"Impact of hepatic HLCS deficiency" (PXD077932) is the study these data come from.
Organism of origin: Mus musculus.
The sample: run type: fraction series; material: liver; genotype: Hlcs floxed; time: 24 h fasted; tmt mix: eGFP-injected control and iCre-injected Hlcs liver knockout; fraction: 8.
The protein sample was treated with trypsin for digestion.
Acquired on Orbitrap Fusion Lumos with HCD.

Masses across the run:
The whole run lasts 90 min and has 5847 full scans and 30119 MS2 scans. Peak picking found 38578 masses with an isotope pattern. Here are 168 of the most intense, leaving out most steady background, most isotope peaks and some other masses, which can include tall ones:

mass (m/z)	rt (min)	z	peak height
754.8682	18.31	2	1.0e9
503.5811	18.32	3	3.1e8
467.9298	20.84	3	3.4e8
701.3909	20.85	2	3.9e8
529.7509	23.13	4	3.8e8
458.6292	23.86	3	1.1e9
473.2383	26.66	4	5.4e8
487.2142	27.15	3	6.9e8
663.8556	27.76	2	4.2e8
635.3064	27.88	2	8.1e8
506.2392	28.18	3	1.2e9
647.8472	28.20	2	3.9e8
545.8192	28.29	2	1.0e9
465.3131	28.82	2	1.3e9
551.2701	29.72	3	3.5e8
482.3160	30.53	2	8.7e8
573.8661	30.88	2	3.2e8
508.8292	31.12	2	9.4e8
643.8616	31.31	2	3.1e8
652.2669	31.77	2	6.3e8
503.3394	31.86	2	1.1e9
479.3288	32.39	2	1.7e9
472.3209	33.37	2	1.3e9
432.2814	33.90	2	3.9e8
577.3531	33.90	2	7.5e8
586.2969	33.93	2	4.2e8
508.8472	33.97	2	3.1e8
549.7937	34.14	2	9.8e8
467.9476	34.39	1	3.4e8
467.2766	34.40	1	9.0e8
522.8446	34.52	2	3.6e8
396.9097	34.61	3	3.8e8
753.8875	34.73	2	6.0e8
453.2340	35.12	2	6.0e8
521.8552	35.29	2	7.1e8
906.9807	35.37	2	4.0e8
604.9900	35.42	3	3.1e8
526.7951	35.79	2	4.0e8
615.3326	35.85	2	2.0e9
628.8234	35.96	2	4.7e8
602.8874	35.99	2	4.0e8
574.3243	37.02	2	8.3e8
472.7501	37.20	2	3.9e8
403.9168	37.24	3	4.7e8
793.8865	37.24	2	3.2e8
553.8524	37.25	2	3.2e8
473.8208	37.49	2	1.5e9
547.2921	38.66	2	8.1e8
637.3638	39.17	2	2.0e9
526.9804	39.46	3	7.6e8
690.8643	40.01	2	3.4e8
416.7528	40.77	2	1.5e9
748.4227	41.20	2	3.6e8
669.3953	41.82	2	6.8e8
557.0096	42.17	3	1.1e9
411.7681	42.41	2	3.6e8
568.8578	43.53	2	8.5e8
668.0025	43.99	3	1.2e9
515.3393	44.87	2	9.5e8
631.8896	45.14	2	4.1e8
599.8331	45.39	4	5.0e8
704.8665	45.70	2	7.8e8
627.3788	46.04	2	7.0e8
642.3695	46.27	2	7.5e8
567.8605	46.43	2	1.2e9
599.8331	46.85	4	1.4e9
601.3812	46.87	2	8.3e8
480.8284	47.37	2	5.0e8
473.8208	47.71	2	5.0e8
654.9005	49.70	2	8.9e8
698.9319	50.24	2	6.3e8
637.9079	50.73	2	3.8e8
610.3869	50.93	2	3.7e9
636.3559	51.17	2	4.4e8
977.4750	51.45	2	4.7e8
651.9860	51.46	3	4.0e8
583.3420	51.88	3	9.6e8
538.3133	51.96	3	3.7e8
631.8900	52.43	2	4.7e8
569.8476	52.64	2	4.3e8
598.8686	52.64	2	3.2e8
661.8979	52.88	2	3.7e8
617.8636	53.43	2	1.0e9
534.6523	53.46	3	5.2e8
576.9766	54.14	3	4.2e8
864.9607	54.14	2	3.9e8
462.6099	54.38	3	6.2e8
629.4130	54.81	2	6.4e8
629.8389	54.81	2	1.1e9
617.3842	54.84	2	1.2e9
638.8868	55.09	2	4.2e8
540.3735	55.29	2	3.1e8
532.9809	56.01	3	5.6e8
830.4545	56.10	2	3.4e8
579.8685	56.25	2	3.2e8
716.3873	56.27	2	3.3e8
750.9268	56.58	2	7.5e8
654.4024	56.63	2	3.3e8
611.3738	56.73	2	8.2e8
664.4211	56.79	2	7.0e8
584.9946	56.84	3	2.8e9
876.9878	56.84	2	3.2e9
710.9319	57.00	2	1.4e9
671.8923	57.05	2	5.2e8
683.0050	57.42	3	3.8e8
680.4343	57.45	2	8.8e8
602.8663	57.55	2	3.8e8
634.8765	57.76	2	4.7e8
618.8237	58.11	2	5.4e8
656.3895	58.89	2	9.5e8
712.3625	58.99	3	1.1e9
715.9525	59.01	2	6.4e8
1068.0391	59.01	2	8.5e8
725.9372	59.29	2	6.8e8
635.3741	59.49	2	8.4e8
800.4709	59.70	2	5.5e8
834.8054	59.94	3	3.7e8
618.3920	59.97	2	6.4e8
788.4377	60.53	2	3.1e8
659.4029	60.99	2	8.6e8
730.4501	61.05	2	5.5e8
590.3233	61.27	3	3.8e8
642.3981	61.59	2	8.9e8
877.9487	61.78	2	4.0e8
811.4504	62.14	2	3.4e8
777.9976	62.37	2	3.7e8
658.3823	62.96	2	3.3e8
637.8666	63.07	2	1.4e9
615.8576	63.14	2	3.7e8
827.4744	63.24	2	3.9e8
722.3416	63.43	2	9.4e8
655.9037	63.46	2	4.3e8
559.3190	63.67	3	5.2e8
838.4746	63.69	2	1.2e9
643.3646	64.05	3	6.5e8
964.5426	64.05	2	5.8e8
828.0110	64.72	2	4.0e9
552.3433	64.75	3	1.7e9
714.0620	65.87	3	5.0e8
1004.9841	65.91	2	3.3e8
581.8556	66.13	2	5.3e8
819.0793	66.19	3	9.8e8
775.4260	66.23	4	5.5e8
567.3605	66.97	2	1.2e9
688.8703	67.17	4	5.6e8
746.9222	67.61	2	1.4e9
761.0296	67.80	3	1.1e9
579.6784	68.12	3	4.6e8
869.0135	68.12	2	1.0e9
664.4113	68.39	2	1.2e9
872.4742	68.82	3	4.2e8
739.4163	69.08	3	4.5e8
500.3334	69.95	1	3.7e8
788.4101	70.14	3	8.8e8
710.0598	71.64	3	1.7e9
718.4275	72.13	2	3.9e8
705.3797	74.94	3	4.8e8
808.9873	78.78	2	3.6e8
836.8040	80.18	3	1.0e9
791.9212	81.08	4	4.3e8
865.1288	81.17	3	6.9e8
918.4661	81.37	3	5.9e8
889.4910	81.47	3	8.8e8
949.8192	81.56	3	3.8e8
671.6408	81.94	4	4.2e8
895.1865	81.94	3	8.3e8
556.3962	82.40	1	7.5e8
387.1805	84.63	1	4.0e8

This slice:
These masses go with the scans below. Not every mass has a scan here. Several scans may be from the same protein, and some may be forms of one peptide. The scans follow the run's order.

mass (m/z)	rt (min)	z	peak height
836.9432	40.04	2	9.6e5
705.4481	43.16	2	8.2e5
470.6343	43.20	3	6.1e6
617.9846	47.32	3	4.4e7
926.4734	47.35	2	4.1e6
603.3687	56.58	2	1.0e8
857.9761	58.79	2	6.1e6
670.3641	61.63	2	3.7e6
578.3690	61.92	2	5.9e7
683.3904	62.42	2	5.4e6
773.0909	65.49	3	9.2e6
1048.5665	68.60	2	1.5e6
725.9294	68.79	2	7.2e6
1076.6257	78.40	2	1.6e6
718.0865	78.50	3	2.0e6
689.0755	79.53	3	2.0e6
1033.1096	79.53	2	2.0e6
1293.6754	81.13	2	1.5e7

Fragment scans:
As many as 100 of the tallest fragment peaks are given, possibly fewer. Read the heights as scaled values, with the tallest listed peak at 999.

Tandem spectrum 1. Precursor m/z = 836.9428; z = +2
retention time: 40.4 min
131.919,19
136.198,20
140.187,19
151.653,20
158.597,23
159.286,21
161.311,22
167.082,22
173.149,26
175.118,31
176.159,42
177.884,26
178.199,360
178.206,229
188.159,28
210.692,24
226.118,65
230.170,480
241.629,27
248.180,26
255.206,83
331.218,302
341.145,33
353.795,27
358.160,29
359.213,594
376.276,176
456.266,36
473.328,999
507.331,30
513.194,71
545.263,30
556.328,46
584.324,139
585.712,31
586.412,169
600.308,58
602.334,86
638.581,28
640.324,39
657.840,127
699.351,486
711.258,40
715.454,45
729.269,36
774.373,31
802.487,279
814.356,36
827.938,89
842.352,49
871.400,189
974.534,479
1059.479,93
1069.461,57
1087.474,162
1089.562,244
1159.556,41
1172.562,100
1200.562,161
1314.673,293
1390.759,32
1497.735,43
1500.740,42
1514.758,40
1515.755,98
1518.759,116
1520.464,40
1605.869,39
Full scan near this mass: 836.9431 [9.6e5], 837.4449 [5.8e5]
What it could be: {"[+229.1629]-EPQN[+0.9840]GDSELPK[+229.1629]": 0.99}
Fragment ions: 226.118: internal PQ; 230.170: cleaved tag; 331.218: a1; 341.145: internal PQN[+0.9840]; 359.213: b1; 376.276: y1; 456.266: b2; 473.328: y2; 513.194: internal PQN[+0.9840]GD; 556.328: a3; 584.324: b3; 586.412: y3; 600.308: y9-H2O 2+; 657.840: y10 2+; 699.351: b4; 715.454: y4; 802.487: y5; 827.938: precursor-H2O 2+; 871.400: b6; 974.534: y7; 1059.479: a8; 1069.461: b8-H2O; 1087.474: b8; 1089.562: y8; 1172.562: a9; 1200.562: b9; 1314.673: y10

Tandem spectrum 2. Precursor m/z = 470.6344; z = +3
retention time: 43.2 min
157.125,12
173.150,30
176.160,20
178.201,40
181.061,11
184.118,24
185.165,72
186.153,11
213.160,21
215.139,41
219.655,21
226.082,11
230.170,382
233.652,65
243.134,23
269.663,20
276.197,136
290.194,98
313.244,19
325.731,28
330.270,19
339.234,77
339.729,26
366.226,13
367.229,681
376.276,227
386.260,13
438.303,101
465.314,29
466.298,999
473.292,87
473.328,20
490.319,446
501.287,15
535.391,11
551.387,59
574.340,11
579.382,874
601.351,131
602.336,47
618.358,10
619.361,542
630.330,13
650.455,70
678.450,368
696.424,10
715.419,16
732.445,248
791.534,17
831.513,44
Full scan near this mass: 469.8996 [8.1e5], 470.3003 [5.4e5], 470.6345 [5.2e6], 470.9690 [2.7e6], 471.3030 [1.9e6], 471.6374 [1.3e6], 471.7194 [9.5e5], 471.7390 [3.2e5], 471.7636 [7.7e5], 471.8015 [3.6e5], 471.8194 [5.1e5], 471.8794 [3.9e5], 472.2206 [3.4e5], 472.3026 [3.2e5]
What it could be: {"[+229.1629]-HVLVIENK[+229.1629]": 0.99}
Fragment ions: 184.118: b1 2+; 185.165: internal VL-CO; 213.160: internal VL; 215.139: internal IE-CO; 230.170: cleaved tag; 233.652: b2 2+; 243.134: internal IE; 290.194: b3 2+; 339.234: a1; 339.729: b4 2+; 367.229: b1; 376.276: y1; 438.303: a2; 466.298: b2; 473.292: y2-NH3; 490.319: y2; 551.387: a3; 579.382: b3; 601.351: y3-H2O; 602.336: y3-NH3; 619.361: y3; 650.455: a4; 678.450: b4; 715.419: y4-NH3; 732.445: y4; 791.534: b5; 831.513: y5

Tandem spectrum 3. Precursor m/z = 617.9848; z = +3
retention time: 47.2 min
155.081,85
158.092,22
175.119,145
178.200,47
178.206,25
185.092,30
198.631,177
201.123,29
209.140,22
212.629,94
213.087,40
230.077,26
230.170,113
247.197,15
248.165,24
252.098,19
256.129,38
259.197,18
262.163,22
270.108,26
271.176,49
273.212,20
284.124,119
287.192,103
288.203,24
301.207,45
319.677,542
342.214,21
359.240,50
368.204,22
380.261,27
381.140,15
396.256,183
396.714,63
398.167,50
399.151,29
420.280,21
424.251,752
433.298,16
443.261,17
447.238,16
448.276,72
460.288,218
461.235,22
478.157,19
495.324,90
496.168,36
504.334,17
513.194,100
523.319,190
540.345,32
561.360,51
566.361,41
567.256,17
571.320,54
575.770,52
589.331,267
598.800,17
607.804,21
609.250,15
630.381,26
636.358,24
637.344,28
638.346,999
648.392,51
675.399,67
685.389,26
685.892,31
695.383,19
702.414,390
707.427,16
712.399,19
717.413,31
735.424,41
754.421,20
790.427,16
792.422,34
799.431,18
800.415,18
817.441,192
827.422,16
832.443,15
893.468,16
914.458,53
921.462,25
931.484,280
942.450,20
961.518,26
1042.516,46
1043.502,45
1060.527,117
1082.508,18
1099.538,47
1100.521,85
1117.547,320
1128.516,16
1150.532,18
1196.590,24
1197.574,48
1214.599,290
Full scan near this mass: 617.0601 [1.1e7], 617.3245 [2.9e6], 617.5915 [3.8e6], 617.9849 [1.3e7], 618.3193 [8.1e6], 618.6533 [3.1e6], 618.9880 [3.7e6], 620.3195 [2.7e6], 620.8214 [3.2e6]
What it could be: {"[+229.1629]-GHVDPGENDLETALR": 0.99}
Fragment ions: 155.081: internal PG; 158.092: y1-NH3; 175.119: y1; 185.092: internal DP-CO; 212.629: b2 2+; 213.087: internal DP; 230.077: internal ND; 230.170: cleaved tag; 259.197: a1; 262.163: b3 2+; 270.108: internal DPG; 271.176: y2-NH3; 284.124: internal PGE; 287.192: b1; 288.203: y2; 319.677: b4 2+; 342.214: y3-NH3; 359.240: y3; 368.204: b5 2+; 396.256: a2; 396.714: b6 2+; 398.167: internal PGEN; 399.151: internal DPGE; 424.251: b2; 443.261: y4-NH3; 460.288: y4; 461.235: b7 2+; 495.324: a3; 513.194: internal PGEND; 523.319: b3; 567.256: b9-NH3 2+; 571.320: y5-H2O; 575.770: b9 2+; 589.331: y5; 598.800: y11-H2O 2+; 607.804: y11 2+; 638.346: b4; 685.389: y6-NH3; 702.414: y6; 792.422: b6; 799.431: y7-H2O; 800.415: y7-NH3; 817.441: y7; 893.468: a7; 914.458: y8-NH3; 921.462: b7; 931.484: y8; 1042.516: y9-H2O; 1043.502: y9-NH3; 1060.527: y9; 1099.538: y10-H2O; 1100.521: y10-NH3; 1117.547: y10; 1150.532: b9; 1196.590: y11-H2O; 1197.574: y11-NH3; 1214.599: y11

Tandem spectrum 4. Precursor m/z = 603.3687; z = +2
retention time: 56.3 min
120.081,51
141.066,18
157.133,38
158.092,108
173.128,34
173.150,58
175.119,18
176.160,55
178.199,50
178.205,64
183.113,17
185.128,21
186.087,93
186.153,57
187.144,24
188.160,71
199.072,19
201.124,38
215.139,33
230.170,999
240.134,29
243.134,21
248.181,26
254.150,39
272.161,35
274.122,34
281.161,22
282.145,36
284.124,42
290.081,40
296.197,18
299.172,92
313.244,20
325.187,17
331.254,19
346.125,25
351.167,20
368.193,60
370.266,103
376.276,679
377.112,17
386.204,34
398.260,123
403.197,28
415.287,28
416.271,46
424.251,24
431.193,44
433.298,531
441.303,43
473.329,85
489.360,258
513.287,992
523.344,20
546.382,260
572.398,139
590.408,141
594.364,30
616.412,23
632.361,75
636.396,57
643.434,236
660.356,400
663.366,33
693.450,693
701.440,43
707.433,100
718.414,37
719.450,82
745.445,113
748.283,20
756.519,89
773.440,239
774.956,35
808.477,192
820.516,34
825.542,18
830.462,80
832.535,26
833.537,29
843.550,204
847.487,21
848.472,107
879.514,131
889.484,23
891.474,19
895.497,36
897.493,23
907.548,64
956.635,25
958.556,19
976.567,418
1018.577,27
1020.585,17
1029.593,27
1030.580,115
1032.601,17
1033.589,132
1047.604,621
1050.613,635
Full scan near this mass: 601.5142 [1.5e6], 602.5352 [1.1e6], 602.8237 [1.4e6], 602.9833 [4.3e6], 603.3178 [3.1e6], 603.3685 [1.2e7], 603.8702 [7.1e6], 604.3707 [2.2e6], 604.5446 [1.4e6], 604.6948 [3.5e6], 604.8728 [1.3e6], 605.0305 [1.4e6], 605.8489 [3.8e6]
What it could be: {"[+229.1629]-PADFIGK[+229.1629]": 0.85}
Fragment ions: 120.081: immonium F; 230.170: cleaved tag; 370.266: a2; 376.276: y1; 398.260: b2; 415.287: y2-H2O; 416.271: y2-NH3; 433.298: y2; 513.287: b3; 546.382: y3; 594.364: precursor-H2O 2+; 632.361: a4; 660.356: b4; 693.450: y4; 745.445: a5; 773.440: b5; 808.477: y5; 830.462: b6; 879.514: y6

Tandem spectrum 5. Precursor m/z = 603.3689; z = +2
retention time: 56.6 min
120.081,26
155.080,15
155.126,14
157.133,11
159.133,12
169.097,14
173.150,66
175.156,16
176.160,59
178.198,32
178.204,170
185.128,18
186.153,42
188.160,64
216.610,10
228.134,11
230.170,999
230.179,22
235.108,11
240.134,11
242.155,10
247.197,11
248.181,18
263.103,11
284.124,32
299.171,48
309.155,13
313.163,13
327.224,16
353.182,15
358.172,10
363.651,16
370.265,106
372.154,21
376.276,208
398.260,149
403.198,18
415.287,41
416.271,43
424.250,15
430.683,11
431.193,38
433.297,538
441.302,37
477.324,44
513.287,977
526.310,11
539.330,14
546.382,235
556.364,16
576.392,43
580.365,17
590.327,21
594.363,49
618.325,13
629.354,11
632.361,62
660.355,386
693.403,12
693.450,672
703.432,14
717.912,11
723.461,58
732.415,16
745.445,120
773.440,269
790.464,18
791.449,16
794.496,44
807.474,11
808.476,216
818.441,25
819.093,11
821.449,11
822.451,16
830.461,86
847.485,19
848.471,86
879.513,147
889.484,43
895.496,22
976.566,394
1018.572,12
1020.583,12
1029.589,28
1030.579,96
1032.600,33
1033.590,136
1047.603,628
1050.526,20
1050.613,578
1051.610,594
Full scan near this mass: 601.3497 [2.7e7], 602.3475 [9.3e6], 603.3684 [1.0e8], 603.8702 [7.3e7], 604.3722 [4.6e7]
The same precursor as scan 4 and at about the same time. The peaks in common include scan 4's b5, b6, y1, y2, y3, y4, y5 and y6.
What it could be: {"[+229.1629]-PADFIGK[+229.1629]": 0.85}
Fragment ions: 120.081: immonium F; 230.170: cleaved tag; 235.108: internal DF-CO; 263.103: internal DF; 327.224: b1; 370.265: a2; 376.276: y1; 398.260: b2; 415.287: y2-H2O; 416.271: y2-NH3; 433.297: y2; 513.287: b3; 546.382: y3; 594.363: precursor-H2O 2+; 632.361: a4; 660.355: b4; 693.450: y4; 745.445: a5; 773.440: b5; 790.464: y5-H2O; 791.449: y5-NH3; 808.476: y5; 830.461: b6; 879.513: y6

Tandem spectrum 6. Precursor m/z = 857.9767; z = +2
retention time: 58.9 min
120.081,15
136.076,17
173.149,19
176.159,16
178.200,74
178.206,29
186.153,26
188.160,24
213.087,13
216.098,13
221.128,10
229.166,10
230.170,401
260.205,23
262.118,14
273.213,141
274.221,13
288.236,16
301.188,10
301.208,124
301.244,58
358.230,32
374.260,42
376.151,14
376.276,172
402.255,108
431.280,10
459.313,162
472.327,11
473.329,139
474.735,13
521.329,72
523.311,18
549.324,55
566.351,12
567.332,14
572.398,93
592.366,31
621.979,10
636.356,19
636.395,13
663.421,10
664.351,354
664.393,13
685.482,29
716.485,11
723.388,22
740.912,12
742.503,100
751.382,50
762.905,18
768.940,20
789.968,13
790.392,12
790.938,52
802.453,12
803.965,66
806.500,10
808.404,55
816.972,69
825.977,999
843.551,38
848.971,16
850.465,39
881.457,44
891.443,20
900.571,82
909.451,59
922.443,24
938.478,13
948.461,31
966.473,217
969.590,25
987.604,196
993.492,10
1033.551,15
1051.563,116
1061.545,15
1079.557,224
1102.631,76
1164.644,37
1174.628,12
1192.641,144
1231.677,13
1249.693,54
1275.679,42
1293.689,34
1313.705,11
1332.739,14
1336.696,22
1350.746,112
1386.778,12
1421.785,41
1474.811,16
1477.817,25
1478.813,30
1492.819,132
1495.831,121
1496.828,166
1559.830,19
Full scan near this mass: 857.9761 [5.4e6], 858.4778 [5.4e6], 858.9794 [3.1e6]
What it could be: {"[+229.1629]-ATFDSGTGLLM[+15.9949]K[+229.1629]": 0.99}
Fragment ions: 120.081: immonium F; 216.098: internal GTG; 230.170: cleaved tag; 273.213: a1; 301.208: b1; 374.260: a2; 376.276: y1; 402.255: b2; 459.313: y2-CH4SO; 521.329: a3; 523.311: y2; 549.324: b3; 572.398: y3-CH4SO; 636.356: a4; 636.395: y3; 664.351: b4; 685.482: y4-CH4SO; 723.388: a5; 742.503: y5-CH4SO; 751.382: b5; 790.392: b6-H2O; 806.500: y5; 808.404: b6; 825.977: precursor-CH4SO 2+; 843.551: y6-CH4SO; 848.971: precursor-H2O 2+; 881.457: a7; 891.443: b7-H2O; 900.571: y7-CH4SO; 909.451: b7; 938.478: a8; 948.461: b8-H2O; 966.473: b8; 987.604: y8-CH4SO; 1051.563: a9; 1061.545: b9-H2O; 1079.557: b9; 1102.631: y9-CH4SO; 1164.644: a10; 1174.628: b10-H2O; 1192.641: b10; 1249.693: y10-CH4SO; 1275.679: b11-CH4SO; 1313.705: y10; 1350.746: y11-CH4SO

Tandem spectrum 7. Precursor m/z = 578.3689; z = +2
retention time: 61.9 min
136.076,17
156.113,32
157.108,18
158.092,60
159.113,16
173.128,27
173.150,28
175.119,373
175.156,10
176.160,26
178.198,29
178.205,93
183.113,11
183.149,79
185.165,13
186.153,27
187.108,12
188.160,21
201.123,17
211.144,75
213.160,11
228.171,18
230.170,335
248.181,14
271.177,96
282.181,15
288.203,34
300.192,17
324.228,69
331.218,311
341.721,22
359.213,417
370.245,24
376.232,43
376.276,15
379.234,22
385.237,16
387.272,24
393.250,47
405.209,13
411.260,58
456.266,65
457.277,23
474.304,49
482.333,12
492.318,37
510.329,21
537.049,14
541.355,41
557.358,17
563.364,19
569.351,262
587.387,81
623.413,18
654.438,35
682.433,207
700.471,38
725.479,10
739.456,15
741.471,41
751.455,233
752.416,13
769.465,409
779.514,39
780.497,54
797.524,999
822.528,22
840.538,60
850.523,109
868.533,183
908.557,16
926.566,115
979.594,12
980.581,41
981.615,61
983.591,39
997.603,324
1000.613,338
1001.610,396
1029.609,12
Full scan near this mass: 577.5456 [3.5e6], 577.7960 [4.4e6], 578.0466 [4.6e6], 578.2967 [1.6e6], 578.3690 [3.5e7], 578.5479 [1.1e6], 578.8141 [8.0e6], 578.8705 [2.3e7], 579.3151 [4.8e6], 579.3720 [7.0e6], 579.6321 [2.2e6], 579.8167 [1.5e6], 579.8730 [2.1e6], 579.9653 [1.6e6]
What it could be: {"[+229.1629]-EPILSVLR": 0.99}
Fragment ions: 157.108: y1-H2O; 158.092: y1-NH3; 159.113: internal SV-CO; 173.128: internal LS-CO; 175.119: y1; 183.113: internal LS-H2O; 183.149: internal PI-CO; 185.165: internal VL-CO; 187.108: internal SV; 201.123: internal LS; 211.144: internal PI; 213.160: internal VL; 230.170: cleaved tag; 271.177: y2-NH3; 282.181: internal LSV-H2O; 288.203: y2; 300.192: internal LSV; 324.228: internal PIL; 331.218: a1; 359.213: b1; 370.245: y3-NH3; 387.272: y3; 411.260: internal PILS; 456.266: b2; 457.277: y4-NH3; 474.304: y4; 510.329: internal PILSV; 541.355: a3; 569.351: b3; 587.387: y5; 623.413: internal PILSVL; 654.438: a4; 682.433: b4; 700.471: y6; 741.471: a5; 751.455: b5-H2O; 769.465: b5; 779.514: y7-H2O; 780.497: y7-NH3; 797.524: y7; 840.538: a6; 850.523: b6-H2O; 868.533: b6; 981.615: b7

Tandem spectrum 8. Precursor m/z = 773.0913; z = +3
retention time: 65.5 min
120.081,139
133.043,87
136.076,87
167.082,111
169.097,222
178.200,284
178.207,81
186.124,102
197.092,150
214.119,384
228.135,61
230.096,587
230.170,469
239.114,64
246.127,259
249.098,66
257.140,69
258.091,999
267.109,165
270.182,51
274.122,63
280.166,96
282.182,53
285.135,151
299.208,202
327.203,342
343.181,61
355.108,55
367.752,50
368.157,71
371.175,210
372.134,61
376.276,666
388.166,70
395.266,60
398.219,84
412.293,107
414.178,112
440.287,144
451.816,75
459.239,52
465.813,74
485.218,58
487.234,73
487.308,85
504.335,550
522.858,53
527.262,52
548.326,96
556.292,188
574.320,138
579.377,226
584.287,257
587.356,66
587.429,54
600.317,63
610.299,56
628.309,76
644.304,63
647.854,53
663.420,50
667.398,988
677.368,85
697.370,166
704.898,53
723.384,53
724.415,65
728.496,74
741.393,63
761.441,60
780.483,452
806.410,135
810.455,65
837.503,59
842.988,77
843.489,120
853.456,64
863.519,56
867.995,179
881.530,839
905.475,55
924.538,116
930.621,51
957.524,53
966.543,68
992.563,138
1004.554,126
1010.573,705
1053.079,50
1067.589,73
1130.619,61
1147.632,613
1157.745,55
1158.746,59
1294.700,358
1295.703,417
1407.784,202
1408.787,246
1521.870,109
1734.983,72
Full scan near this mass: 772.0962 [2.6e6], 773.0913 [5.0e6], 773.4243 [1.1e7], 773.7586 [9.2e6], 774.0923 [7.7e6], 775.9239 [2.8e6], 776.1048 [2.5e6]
What it could be: {"VNPC[+57.0215]IGGVILFHETLYQK[+229.1629]": 0.99}
Fragment ions: 120.081: immonium F; 133.043: immonium C(cam); 136.076: immonium Y; 186.124: a2; 197.092: b2-NH3; 214.119: b2; 228.135: internal IGG; 230.096: internal PC[+57.0215]-CO; 230.170: cleaved tag; 239.114: internal HE-CO; 246.127: internal C[+57.0215]I-CO; 249.098: internal HE-H2O; 257.140: internal FH-CO; 258.091: internal PC[+57.0215]; 267.109: internal HE; 270.182: internal GVI; 274.122: internal C[+57.0215]I; 285.135: internal FH; 327.203: internal IGGV; 368.157: internal HET; 371.175: internal PC[+57.0215]I; 372.134: internal NPC[+57.0215]; 376.276: y1; 388.166: internal C[+57.0215]IGG; 398.219: internal LFH; 414.178: internal FHE; 485.218: internal NPC[+57.0215]I; 487.308: y2-NH3; 504.335: y2; 527.262: internal LFHE; 556.292: a5; 574.320: y7 2+; 584.287: b5; 647.854: y8 2+; 667.398: y3; 780.483: y4; 863.519: y5-H2O; 881.530: y5; 992.563: y6-H2O; 1010.573: y6; 1147.632: y7; 1294.700: y8; 1295.703: y8 13C; 1407.784: y9; 1408.787: y9 13C

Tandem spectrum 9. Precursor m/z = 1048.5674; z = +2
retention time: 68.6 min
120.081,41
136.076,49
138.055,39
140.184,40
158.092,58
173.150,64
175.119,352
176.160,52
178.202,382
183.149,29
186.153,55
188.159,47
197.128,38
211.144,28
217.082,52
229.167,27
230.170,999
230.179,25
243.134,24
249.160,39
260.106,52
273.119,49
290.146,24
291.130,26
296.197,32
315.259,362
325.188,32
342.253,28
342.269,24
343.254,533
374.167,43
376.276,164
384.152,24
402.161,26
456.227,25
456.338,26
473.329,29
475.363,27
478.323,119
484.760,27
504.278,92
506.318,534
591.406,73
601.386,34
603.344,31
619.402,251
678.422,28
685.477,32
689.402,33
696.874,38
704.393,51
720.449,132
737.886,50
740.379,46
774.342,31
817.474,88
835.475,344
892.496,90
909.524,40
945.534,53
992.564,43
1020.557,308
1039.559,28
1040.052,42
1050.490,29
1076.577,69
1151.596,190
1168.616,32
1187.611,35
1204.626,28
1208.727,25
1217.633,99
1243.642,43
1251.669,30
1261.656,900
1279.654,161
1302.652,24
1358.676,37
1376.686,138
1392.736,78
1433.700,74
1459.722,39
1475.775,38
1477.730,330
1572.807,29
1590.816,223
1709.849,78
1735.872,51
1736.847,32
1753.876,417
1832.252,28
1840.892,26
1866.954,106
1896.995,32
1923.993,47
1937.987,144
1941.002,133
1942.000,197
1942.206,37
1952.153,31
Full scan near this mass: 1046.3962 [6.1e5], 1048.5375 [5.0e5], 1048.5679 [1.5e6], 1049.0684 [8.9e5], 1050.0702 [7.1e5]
What it could be: {"[+229.1629]-IYITDGQMQLTVLTDR": 0.99}
Fragment ions: 136.076: immonium Y; 158.092: y1-NH3; 175.119: y1; 217.082: internal TD; 230.170: cleaved tag; 260.106: internal QM; 273.119: y2-NH3; 290.146: y2; 315.259: a1; 343.254: b1; 374.167: y3-NH3; 402.161: internal TDGQ; 478.323: a2; 504.278: y4; 506.318: b2; 591.406: a3; 601.386: b3-H2O; 603.344: y5; 619.402: b3; 704.393: y6; 720.449: b4; 817.474: y7; 835.475: b5; 892.496: b6; 945.534: y8; 992.564: a7; 1020.557: b7; 1039.559: precursor-H2O 2+; 1040.052: precursor-NH3 2+; 1076.577: y9; 1151.596: b8; 1187.611: y10-NH3; 1204.626: y10; 1243.642: y11-H2O; 1261.656: y11; 1279.654: b9; 1358.676: y12-H2O; 1376.686: y12; 1392.736: b10; 1459.722: y13-H2O; 1475.775: b11-H2O; 1477.730: y13; 1572.807: y14-H2O; 1590.816: y14; 1735.872: y15-H2O; 1736.847: y15-NH3; 1753.876: y15

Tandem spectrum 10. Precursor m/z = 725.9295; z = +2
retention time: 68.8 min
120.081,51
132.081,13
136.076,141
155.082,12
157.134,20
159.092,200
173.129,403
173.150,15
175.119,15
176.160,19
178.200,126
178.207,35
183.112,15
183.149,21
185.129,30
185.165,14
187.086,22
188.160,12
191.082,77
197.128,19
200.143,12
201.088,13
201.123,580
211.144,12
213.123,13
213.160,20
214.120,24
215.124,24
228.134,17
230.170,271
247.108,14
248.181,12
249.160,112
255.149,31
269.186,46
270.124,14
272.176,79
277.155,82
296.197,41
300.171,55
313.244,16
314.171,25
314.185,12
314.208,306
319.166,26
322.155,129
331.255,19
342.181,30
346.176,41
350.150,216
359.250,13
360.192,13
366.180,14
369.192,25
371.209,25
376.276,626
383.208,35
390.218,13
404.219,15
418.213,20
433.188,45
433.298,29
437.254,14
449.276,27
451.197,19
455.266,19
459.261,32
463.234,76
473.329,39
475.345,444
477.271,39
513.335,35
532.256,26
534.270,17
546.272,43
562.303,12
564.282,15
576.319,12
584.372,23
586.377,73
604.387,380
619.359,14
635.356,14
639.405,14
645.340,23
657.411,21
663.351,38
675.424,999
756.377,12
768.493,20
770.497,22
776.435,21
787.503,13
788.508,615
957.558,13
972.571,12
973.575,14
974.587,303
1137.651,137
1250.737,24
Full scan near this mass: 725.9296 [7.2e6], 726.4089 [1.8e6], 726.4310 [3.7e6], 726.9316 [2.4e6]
What it could be: {"TVIYWLAEVK[+229.1629]": 0.99}
Fragment ions: 136.076: immonium Y; 157.134: internal LA-CO; 159.092: immonium W; 173.129: a2; 183.112: b2-H2O; 185.129: internal LA; 185.165: internal VI-CO; 201.088: internal AE; 201.123: b2; 213.160: internal VI; 230.170: cleaved tag; 249.160: internal IY-CO; 272.176: internal WL-CO; 277.155: internal IY; 296.197: b3-H2O; 300.171: internal WL; 314.171: internal LAE; 314.208: b3; 322.155: internal YW-CO; 350.150: internal YW; 359.250: y1-NH3; 371.209: internal WLA; 376.276: y1; 449.276: a4; 459.261: b4-H2O; 463.234: internal IYW; 475.345: y2; 477.271: b4; 534.270: internal YWLA; 562.303: internal VIYW; 576.319: internal IYWL; 586.377: y3-H2O; 604.387: y3; 635.356: a5; 645.340: b5-H2O; 657.411: y4-H2O; 663.351: b5; 675.424: y4; 770.497: y5-H2O; 776.435: b6; 788.508: y5; 957.558: y6-NH3; 974.587: y6; 1137.651: y7; 1250.737: y8

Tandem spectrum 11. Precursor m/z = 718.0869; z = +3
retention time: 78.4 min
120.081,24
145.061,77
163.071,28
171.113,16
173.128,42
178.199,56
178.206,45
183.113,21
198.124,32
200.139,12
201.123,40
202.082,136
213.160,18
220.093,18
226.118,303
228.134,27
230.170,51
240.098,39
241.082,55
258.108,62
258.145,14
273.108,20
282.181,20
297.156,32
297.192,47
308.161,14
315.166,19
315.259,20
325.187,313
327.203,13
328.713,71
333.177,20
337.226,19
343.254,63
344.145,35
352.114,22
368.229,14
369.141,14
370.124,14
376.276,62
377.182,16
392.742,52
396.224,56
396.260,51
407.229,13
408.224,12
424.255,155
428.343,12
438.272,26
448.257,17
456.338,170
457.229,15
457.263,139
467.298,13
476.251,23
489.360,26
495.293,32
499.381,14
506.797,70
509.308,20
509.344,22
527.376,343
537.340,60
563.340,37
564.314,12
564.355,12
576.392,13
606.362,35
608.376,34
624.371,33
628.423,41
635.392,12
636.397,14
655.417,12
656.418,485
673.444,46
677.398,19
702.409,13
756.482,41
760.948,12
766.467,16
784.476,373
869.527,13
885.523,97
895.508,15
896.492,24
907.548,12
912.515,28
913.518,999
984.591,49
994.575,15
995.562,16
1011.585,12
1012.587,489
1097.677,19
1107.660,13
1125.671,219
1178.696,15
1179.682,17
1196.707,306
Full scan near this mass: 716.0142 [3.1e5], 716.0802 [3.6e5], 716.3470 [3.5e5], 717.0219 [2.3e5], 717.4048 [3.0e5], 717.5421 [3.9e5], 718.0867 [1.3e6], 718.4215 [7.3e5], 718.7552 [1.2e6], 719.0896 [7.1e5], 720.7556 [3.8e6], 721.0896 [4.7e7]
What it could be: {"[+229.1629]-LLAEQEVLAPQVVLSLGGS": 0.99}
Fragment ions: 145.061: y2-H2O; 163.071: y2; 171.113: internal LG; 173.128: internal LS-CO; 183.113: internal LS-H2O; 198.124: internal PQ-CO; 200.139: internal QV-CO; 201.123: internal LS; 202.082: y3-H2O; 213.160: internal VL; 220.093: y3; 226.118: internal PQ; 228.134: internal QV; 230.170: cleaved tag; 240.098: internal EQ-H2O; 258.108: internal EQ; 258.145: internal SLG; 282.181: internal LAP; 297.156: internal APQ; 315.166: y4-H2O; 315.259: a1; 325.187: internal PQV; 327.203: internal QVV; 333.177: y4; 343.254: b1; 396.224: internal APQV; 424.255: internal PQVV; 428.343: a2; 456.338: b2; 499.381: a3; 527.376: b3; 537.340: internal PQVVL; 624.371: internal PQVVLS; 628.423: a4; 656.418: b4; 756.482: a5; 766.467: b5-H2O; 784.476: b5; 885.523: a6; 895.508: b6-H2O; 896.492: b6-NH3; 913.518: b6; 984.591: a7; 994.575: b7-H2O; 995.562: b7-NH3; 1012.587: b7; 1097.677: a8; 1107.660: b8-H2O; 1125.671: b8; 1178.696: b9-H2O; 1179.682: b9-NH3; 1196.707: b9

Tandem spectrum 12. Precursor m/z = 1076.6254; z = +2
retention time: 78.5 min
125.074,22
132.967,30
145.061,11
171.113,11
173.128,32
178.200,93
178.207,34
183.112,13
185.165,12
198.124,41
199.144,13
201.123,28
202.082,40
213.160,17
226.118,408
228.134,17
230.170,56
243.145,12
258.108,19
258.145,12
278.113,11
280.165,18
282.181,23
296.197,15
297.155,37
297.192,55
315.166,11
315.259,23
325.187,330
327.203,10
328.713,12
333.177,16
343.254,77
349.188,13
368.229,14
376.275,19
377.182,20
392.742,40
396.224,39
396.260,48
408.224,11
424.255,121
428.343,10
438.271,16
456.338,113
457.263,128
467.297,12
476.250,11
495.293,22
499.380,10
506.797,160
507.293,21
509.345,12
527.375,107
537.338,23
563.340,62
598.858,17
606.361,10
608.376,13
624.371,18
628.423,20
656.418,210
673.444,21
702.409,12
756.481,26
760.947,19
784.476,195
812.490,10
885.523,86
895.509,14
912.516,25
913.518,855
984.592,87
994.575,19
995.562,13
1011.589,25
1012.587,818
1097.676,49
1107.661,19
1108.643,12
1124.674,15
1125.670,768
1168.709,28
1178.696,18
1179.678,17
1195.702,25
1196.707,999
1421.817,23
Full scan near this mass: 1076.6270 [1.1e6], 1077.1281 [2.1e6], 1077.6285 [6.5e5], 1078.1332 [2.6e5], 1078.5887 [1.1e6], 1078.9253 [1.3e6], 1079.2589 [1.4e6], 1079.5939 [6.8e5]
Same neutral mass as scan 11, at another charge and at about the same time. The peaks in common include that scan's b3, b4, b5, b6, b7, b8, b9 and y4.
What it could be: {"[+229.1629]-LLAEQEVLAPQVVLSLGGS": 0.99}
Fragment ions: 145.061: y2-H2O; 171.113: internal LG; 173.128: internal LS-CO; 183.112: internal LS-H2O; 185.165: internal VL-CO; 198.124: internal PQ-CO; 199.144: internal VV; 201.123: internal LS; 202.082: y3-H2O; 213.160: internal VL; 226.118: internal PQ; 228.134: internal QV; 230.170: cleaved tag; 258.108: internal EQ; 258.145: internal SLG; 282.181: internal LAP; 297.155: internal APQ; 315.166: y4-H2O; 315.259: a1; 325.187: internal PQV; 327.203: internal QVV; 333.177: y4; 343.254: b1; 396.224: internal APQV; 424.255: internal PQVV; 428.343: a2; 456.338: b2; 499.380: a3; 527.375: b3; 537.338: internal PQVVL; 624.371: internal PQVVLS; 628.423: a4; 656.418: b4; 756.481: a5; 784.476: b5; 885.523: a6; 895.509: b6-H2O; 913.518: b6; 984.592: a7; 994.575: b7-H2O; 995.562: b7-NH3; 1012.587: b7; 1097.676: a8; 1107.661: b8-H2O; 1108.643: b8-NH3; 1125.670: b8; 1168.709: a9; 1178.696: b9-H2O; 1179.678: b9-NH3; 1196.707: b9; 1421.817: b11

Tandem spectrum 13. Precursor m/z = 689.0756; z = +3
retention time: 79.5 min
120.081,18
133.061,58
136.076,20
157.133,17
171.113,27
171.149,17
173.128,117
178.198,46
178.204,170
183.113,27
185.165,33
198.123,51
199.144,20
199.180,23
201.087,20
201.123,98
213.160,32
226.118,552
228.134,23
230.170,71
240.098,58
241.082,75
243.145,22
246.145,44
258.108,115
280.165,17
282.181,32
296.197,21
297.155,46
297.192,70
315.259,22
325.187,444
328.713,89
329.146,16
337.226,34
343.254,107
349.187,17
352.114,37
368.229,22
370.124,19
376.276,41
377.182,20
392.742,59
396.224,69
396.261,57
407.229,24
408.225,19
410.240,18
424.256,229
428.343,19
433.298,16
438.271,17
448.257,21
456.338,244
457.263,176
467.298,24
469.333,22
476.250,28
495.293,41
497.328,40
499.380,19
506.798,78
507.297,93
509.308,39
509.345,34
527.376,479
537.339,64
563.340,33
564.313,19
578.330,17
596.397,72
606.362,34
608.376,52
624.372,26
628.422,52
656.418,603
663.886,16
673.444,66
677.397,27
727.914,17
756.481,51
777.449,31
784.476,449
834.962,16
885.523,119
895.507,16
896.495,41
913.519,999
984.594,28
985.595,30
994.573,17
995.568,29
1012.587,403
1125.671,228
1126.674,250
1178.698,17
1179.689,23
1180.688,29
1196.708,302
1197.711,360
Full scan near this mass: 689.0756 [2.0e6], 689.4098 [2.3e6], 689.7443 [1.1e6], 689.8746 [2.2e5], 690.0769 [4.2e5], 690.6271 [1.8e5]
Compared with scan 12, this peptide measures about 87.03 Da lighter. Recurring here: that scan's b2, b3, b4, b5, b6, b7, b8 and b9. Moved by the same mass: scan 12's y4 to 246.145 (y3 here).
What it could be: {"[+229.1629]-LLAEQEVLAPQVVLSLGG": 0.99}
Fragment ions: 133.061: y2; 171.113: internal LG; 171.149: internal VV-CO; 173.128: internal LS-CO; 183.113: internal LS-H2O; 185.165: internal VL-CO; 198.123: internal PQ-CO; 199.144: internal VV; 201.087: internal AE; 201.123: internal LS; 213.160: internal VL; 226.118: internal PQ; 228.134: y3-H2O; 230.170: cleaved tag; 240.098: internal EQ-H2O; 246.145: y3; 258.108: internal EQ; 282.181: internal LAP; 297.155: internal APQ; 315.259: a1; 325.187: internal PQV; 329.146: internal AEQ; 343.254: b1; 396.224: internal APQV; 410.240: internal LAPQ; 424.256: internal PQVV; 428.343: a2; 456.338: b2; 499.380: a3; 527.376: b3; 537.339: internal PQVVL; 624.372: internal PQVVLS; 628.422: a4; 656.418: b4; 756.481: a5; 784.476: b5; 885.523: a6; 895.507: b6-H2O; 896.495: b6-NH3; 913.519: b6; 984.594: a7; 985.595: a7 13C; 994.573: b7-H2O; 995.568: b7-NH3; 1012.587: b7; 1125.671: b8; 1126.674: b8 13C; 1178.698: b9-H2O; 1179.689: b9-NH3; 1180.688: b9-NH3 13C; 1196.708: b9; 1197.711: b9 13C

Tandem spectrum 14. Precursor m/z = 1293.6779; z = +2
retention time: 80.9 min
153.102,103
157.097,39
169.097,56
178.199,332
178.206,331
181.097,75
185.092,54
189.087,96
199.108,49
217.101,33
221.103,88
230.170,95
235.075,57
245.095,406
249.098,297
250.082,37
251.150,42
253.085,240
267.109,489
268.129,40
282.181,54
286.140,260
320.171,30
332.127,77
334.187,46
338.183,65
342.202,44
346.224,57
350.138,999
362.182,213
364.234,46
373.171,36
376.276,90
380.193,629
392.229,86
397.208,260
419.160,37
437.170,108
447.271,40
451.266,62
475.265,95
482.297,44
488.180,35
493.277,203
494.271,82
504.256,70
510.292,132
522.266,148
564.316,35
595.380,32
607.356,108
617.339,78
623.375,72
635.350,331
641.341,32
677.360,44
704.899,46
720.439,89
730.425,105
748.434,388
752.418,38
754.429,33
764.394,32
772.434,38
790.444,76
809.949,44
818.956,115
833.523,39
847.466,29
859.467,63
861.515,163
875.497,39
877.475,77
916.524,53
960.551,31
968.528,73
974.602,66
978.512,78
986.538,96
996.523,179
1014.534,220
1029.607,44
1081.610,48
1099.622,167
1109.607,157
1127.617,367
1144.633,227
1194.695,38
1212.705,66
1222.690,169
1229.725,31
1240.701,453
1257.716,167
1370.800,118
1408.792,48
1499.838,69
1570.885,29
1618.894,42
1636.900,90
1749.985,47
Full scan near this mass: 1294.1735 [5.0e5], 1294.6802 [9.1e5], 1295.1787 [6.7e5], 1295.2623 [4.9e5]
What it could be: {"EHILPSLSHLLPALDLLEASSPM[+15.9949]S": 0.99}
Fragment ions: 157.097: internal PS-CO; 169.097: internal PA; 185.092: internal PS; 189.087: y2-CH4SO; 217.101: internal PM[+15.9949]-CO; 235.075: y2-H2O; 245.095: internal PM[+15.9949]; 249.098: b2-H2O; 251.150: internal HI; 253.085: y2; 267.109: b2; 282.181: internal LPA; 286.140: y3-CH4SO; 320.171: internal LSH-H2O; 332.127: y3-H2O; 338.183: internal LSH; 342.202: internal LDL; 350.138: y3; 362.182: b3-H2O; 364.234: internal HIL; 373.171: y4-CH4SO; 380.193: b3; 397.208: internal PALD; 419.160: y4-H2O; 437.170: y4; 451.266: internal LSHL; 475.265: b4-H2O; 493.277: b4; 510.292: internal PALDL; 522.266: internal PSLSH; 623.375: internal PALDLL; 635.350: internal PSLSHL; 677.360: b6; 704.899: b13 2+; 772.434: b7-H2O; 790.444: b7; 809.949: b15-H2O 2+; 818.956: b15 2+; 859.467: b8-H2O; 875.497: b16 2+; 877.475: b8; 986.538: a9; 996.523: b9-H2O; 1014.534: b9; 1099.622: a10; 1109.607: b10-H2O; 1127.617: b10; 1212.705: a11; 1222.690: b11-H2O; 1240.701: b11; 1408.792: b13; 1618.894: b15-H2O; 1636.900: b15; 1749.985: b16

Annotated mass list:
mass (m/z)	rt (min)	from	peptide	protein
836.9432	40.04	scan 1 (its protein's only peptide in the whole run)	[+229.1629]-EPQN[+0.9840]GDSELPK[+229.1629]	Hspa13 (rests on one peptide)
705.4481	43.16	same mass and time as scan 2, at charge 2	[+229.1629]-HVLVIENK[+229.1629]	Man2b1
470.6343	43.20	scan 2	[+229.1629]-HVLVIENK[+229.1629]	Man2b1
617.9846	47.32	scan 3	[+229.1629]-GHVDPGENDLETALR	Nudt2
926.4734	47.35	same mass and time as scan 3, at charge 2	[+229.1629]-GHVDPGENDLETALR	Nudt2
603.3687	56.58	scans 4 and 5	[+229.1629]-PADFIGK[+229.1629]	-
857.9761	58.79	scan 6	[+229.1629]-ATFDSGTGLLM[+15.9949]K[+229.1629]	Man2b1
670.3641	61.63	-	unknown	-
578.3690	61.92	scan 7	[+229.1629]-EPILSVLR	Mettl26
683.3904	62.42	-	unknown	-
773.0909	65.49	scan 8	VNPC[+57.0215]IGGVILFHETLYQK[+229.1629]	Aldoa
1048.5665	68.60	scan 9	[+229.1629]-IYITDGQMQLTVLTDR	Man2b1
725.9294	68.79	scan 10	TVIYWLAEVK[+229.1629]	Nudt2
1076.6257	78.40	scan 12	[+229.1629]-LLAEQEVLAPQVVLSLGGS	Man2b1
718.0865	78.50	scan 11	[+229.1629]-LLAEQEVLAPQVVLSLGGS	Man2b1
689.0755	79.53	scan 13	[+229.1629]-LLAEQEVLAPQVVLSLGG	Man2b1
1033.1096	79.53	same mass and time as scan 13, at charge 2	[+229.1629]-LLAEQEVLAPQVVLSLGG	Man2b1
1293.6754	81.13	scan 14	EHILPSLSHLLPALDLLEASSPM[+15.9949]S	Hdhd3

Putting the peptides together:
- Scans 2, 6, 9, 11, 12 and 13: 5 peptides of Lysosomal alpha-mannosidase (Man2b1, O09159). These scans cover residues 604-611, 615-626, 783-798 and 859-877 of its 1013 residues.
- Scans 3 and 10: 2 peptides of Bis(5'-nucleosyl)-tetraphosphatase [asymmetrical] (Nudt2, P56380). These scans cover residues 43-57 and 90-99 of its 147 residues.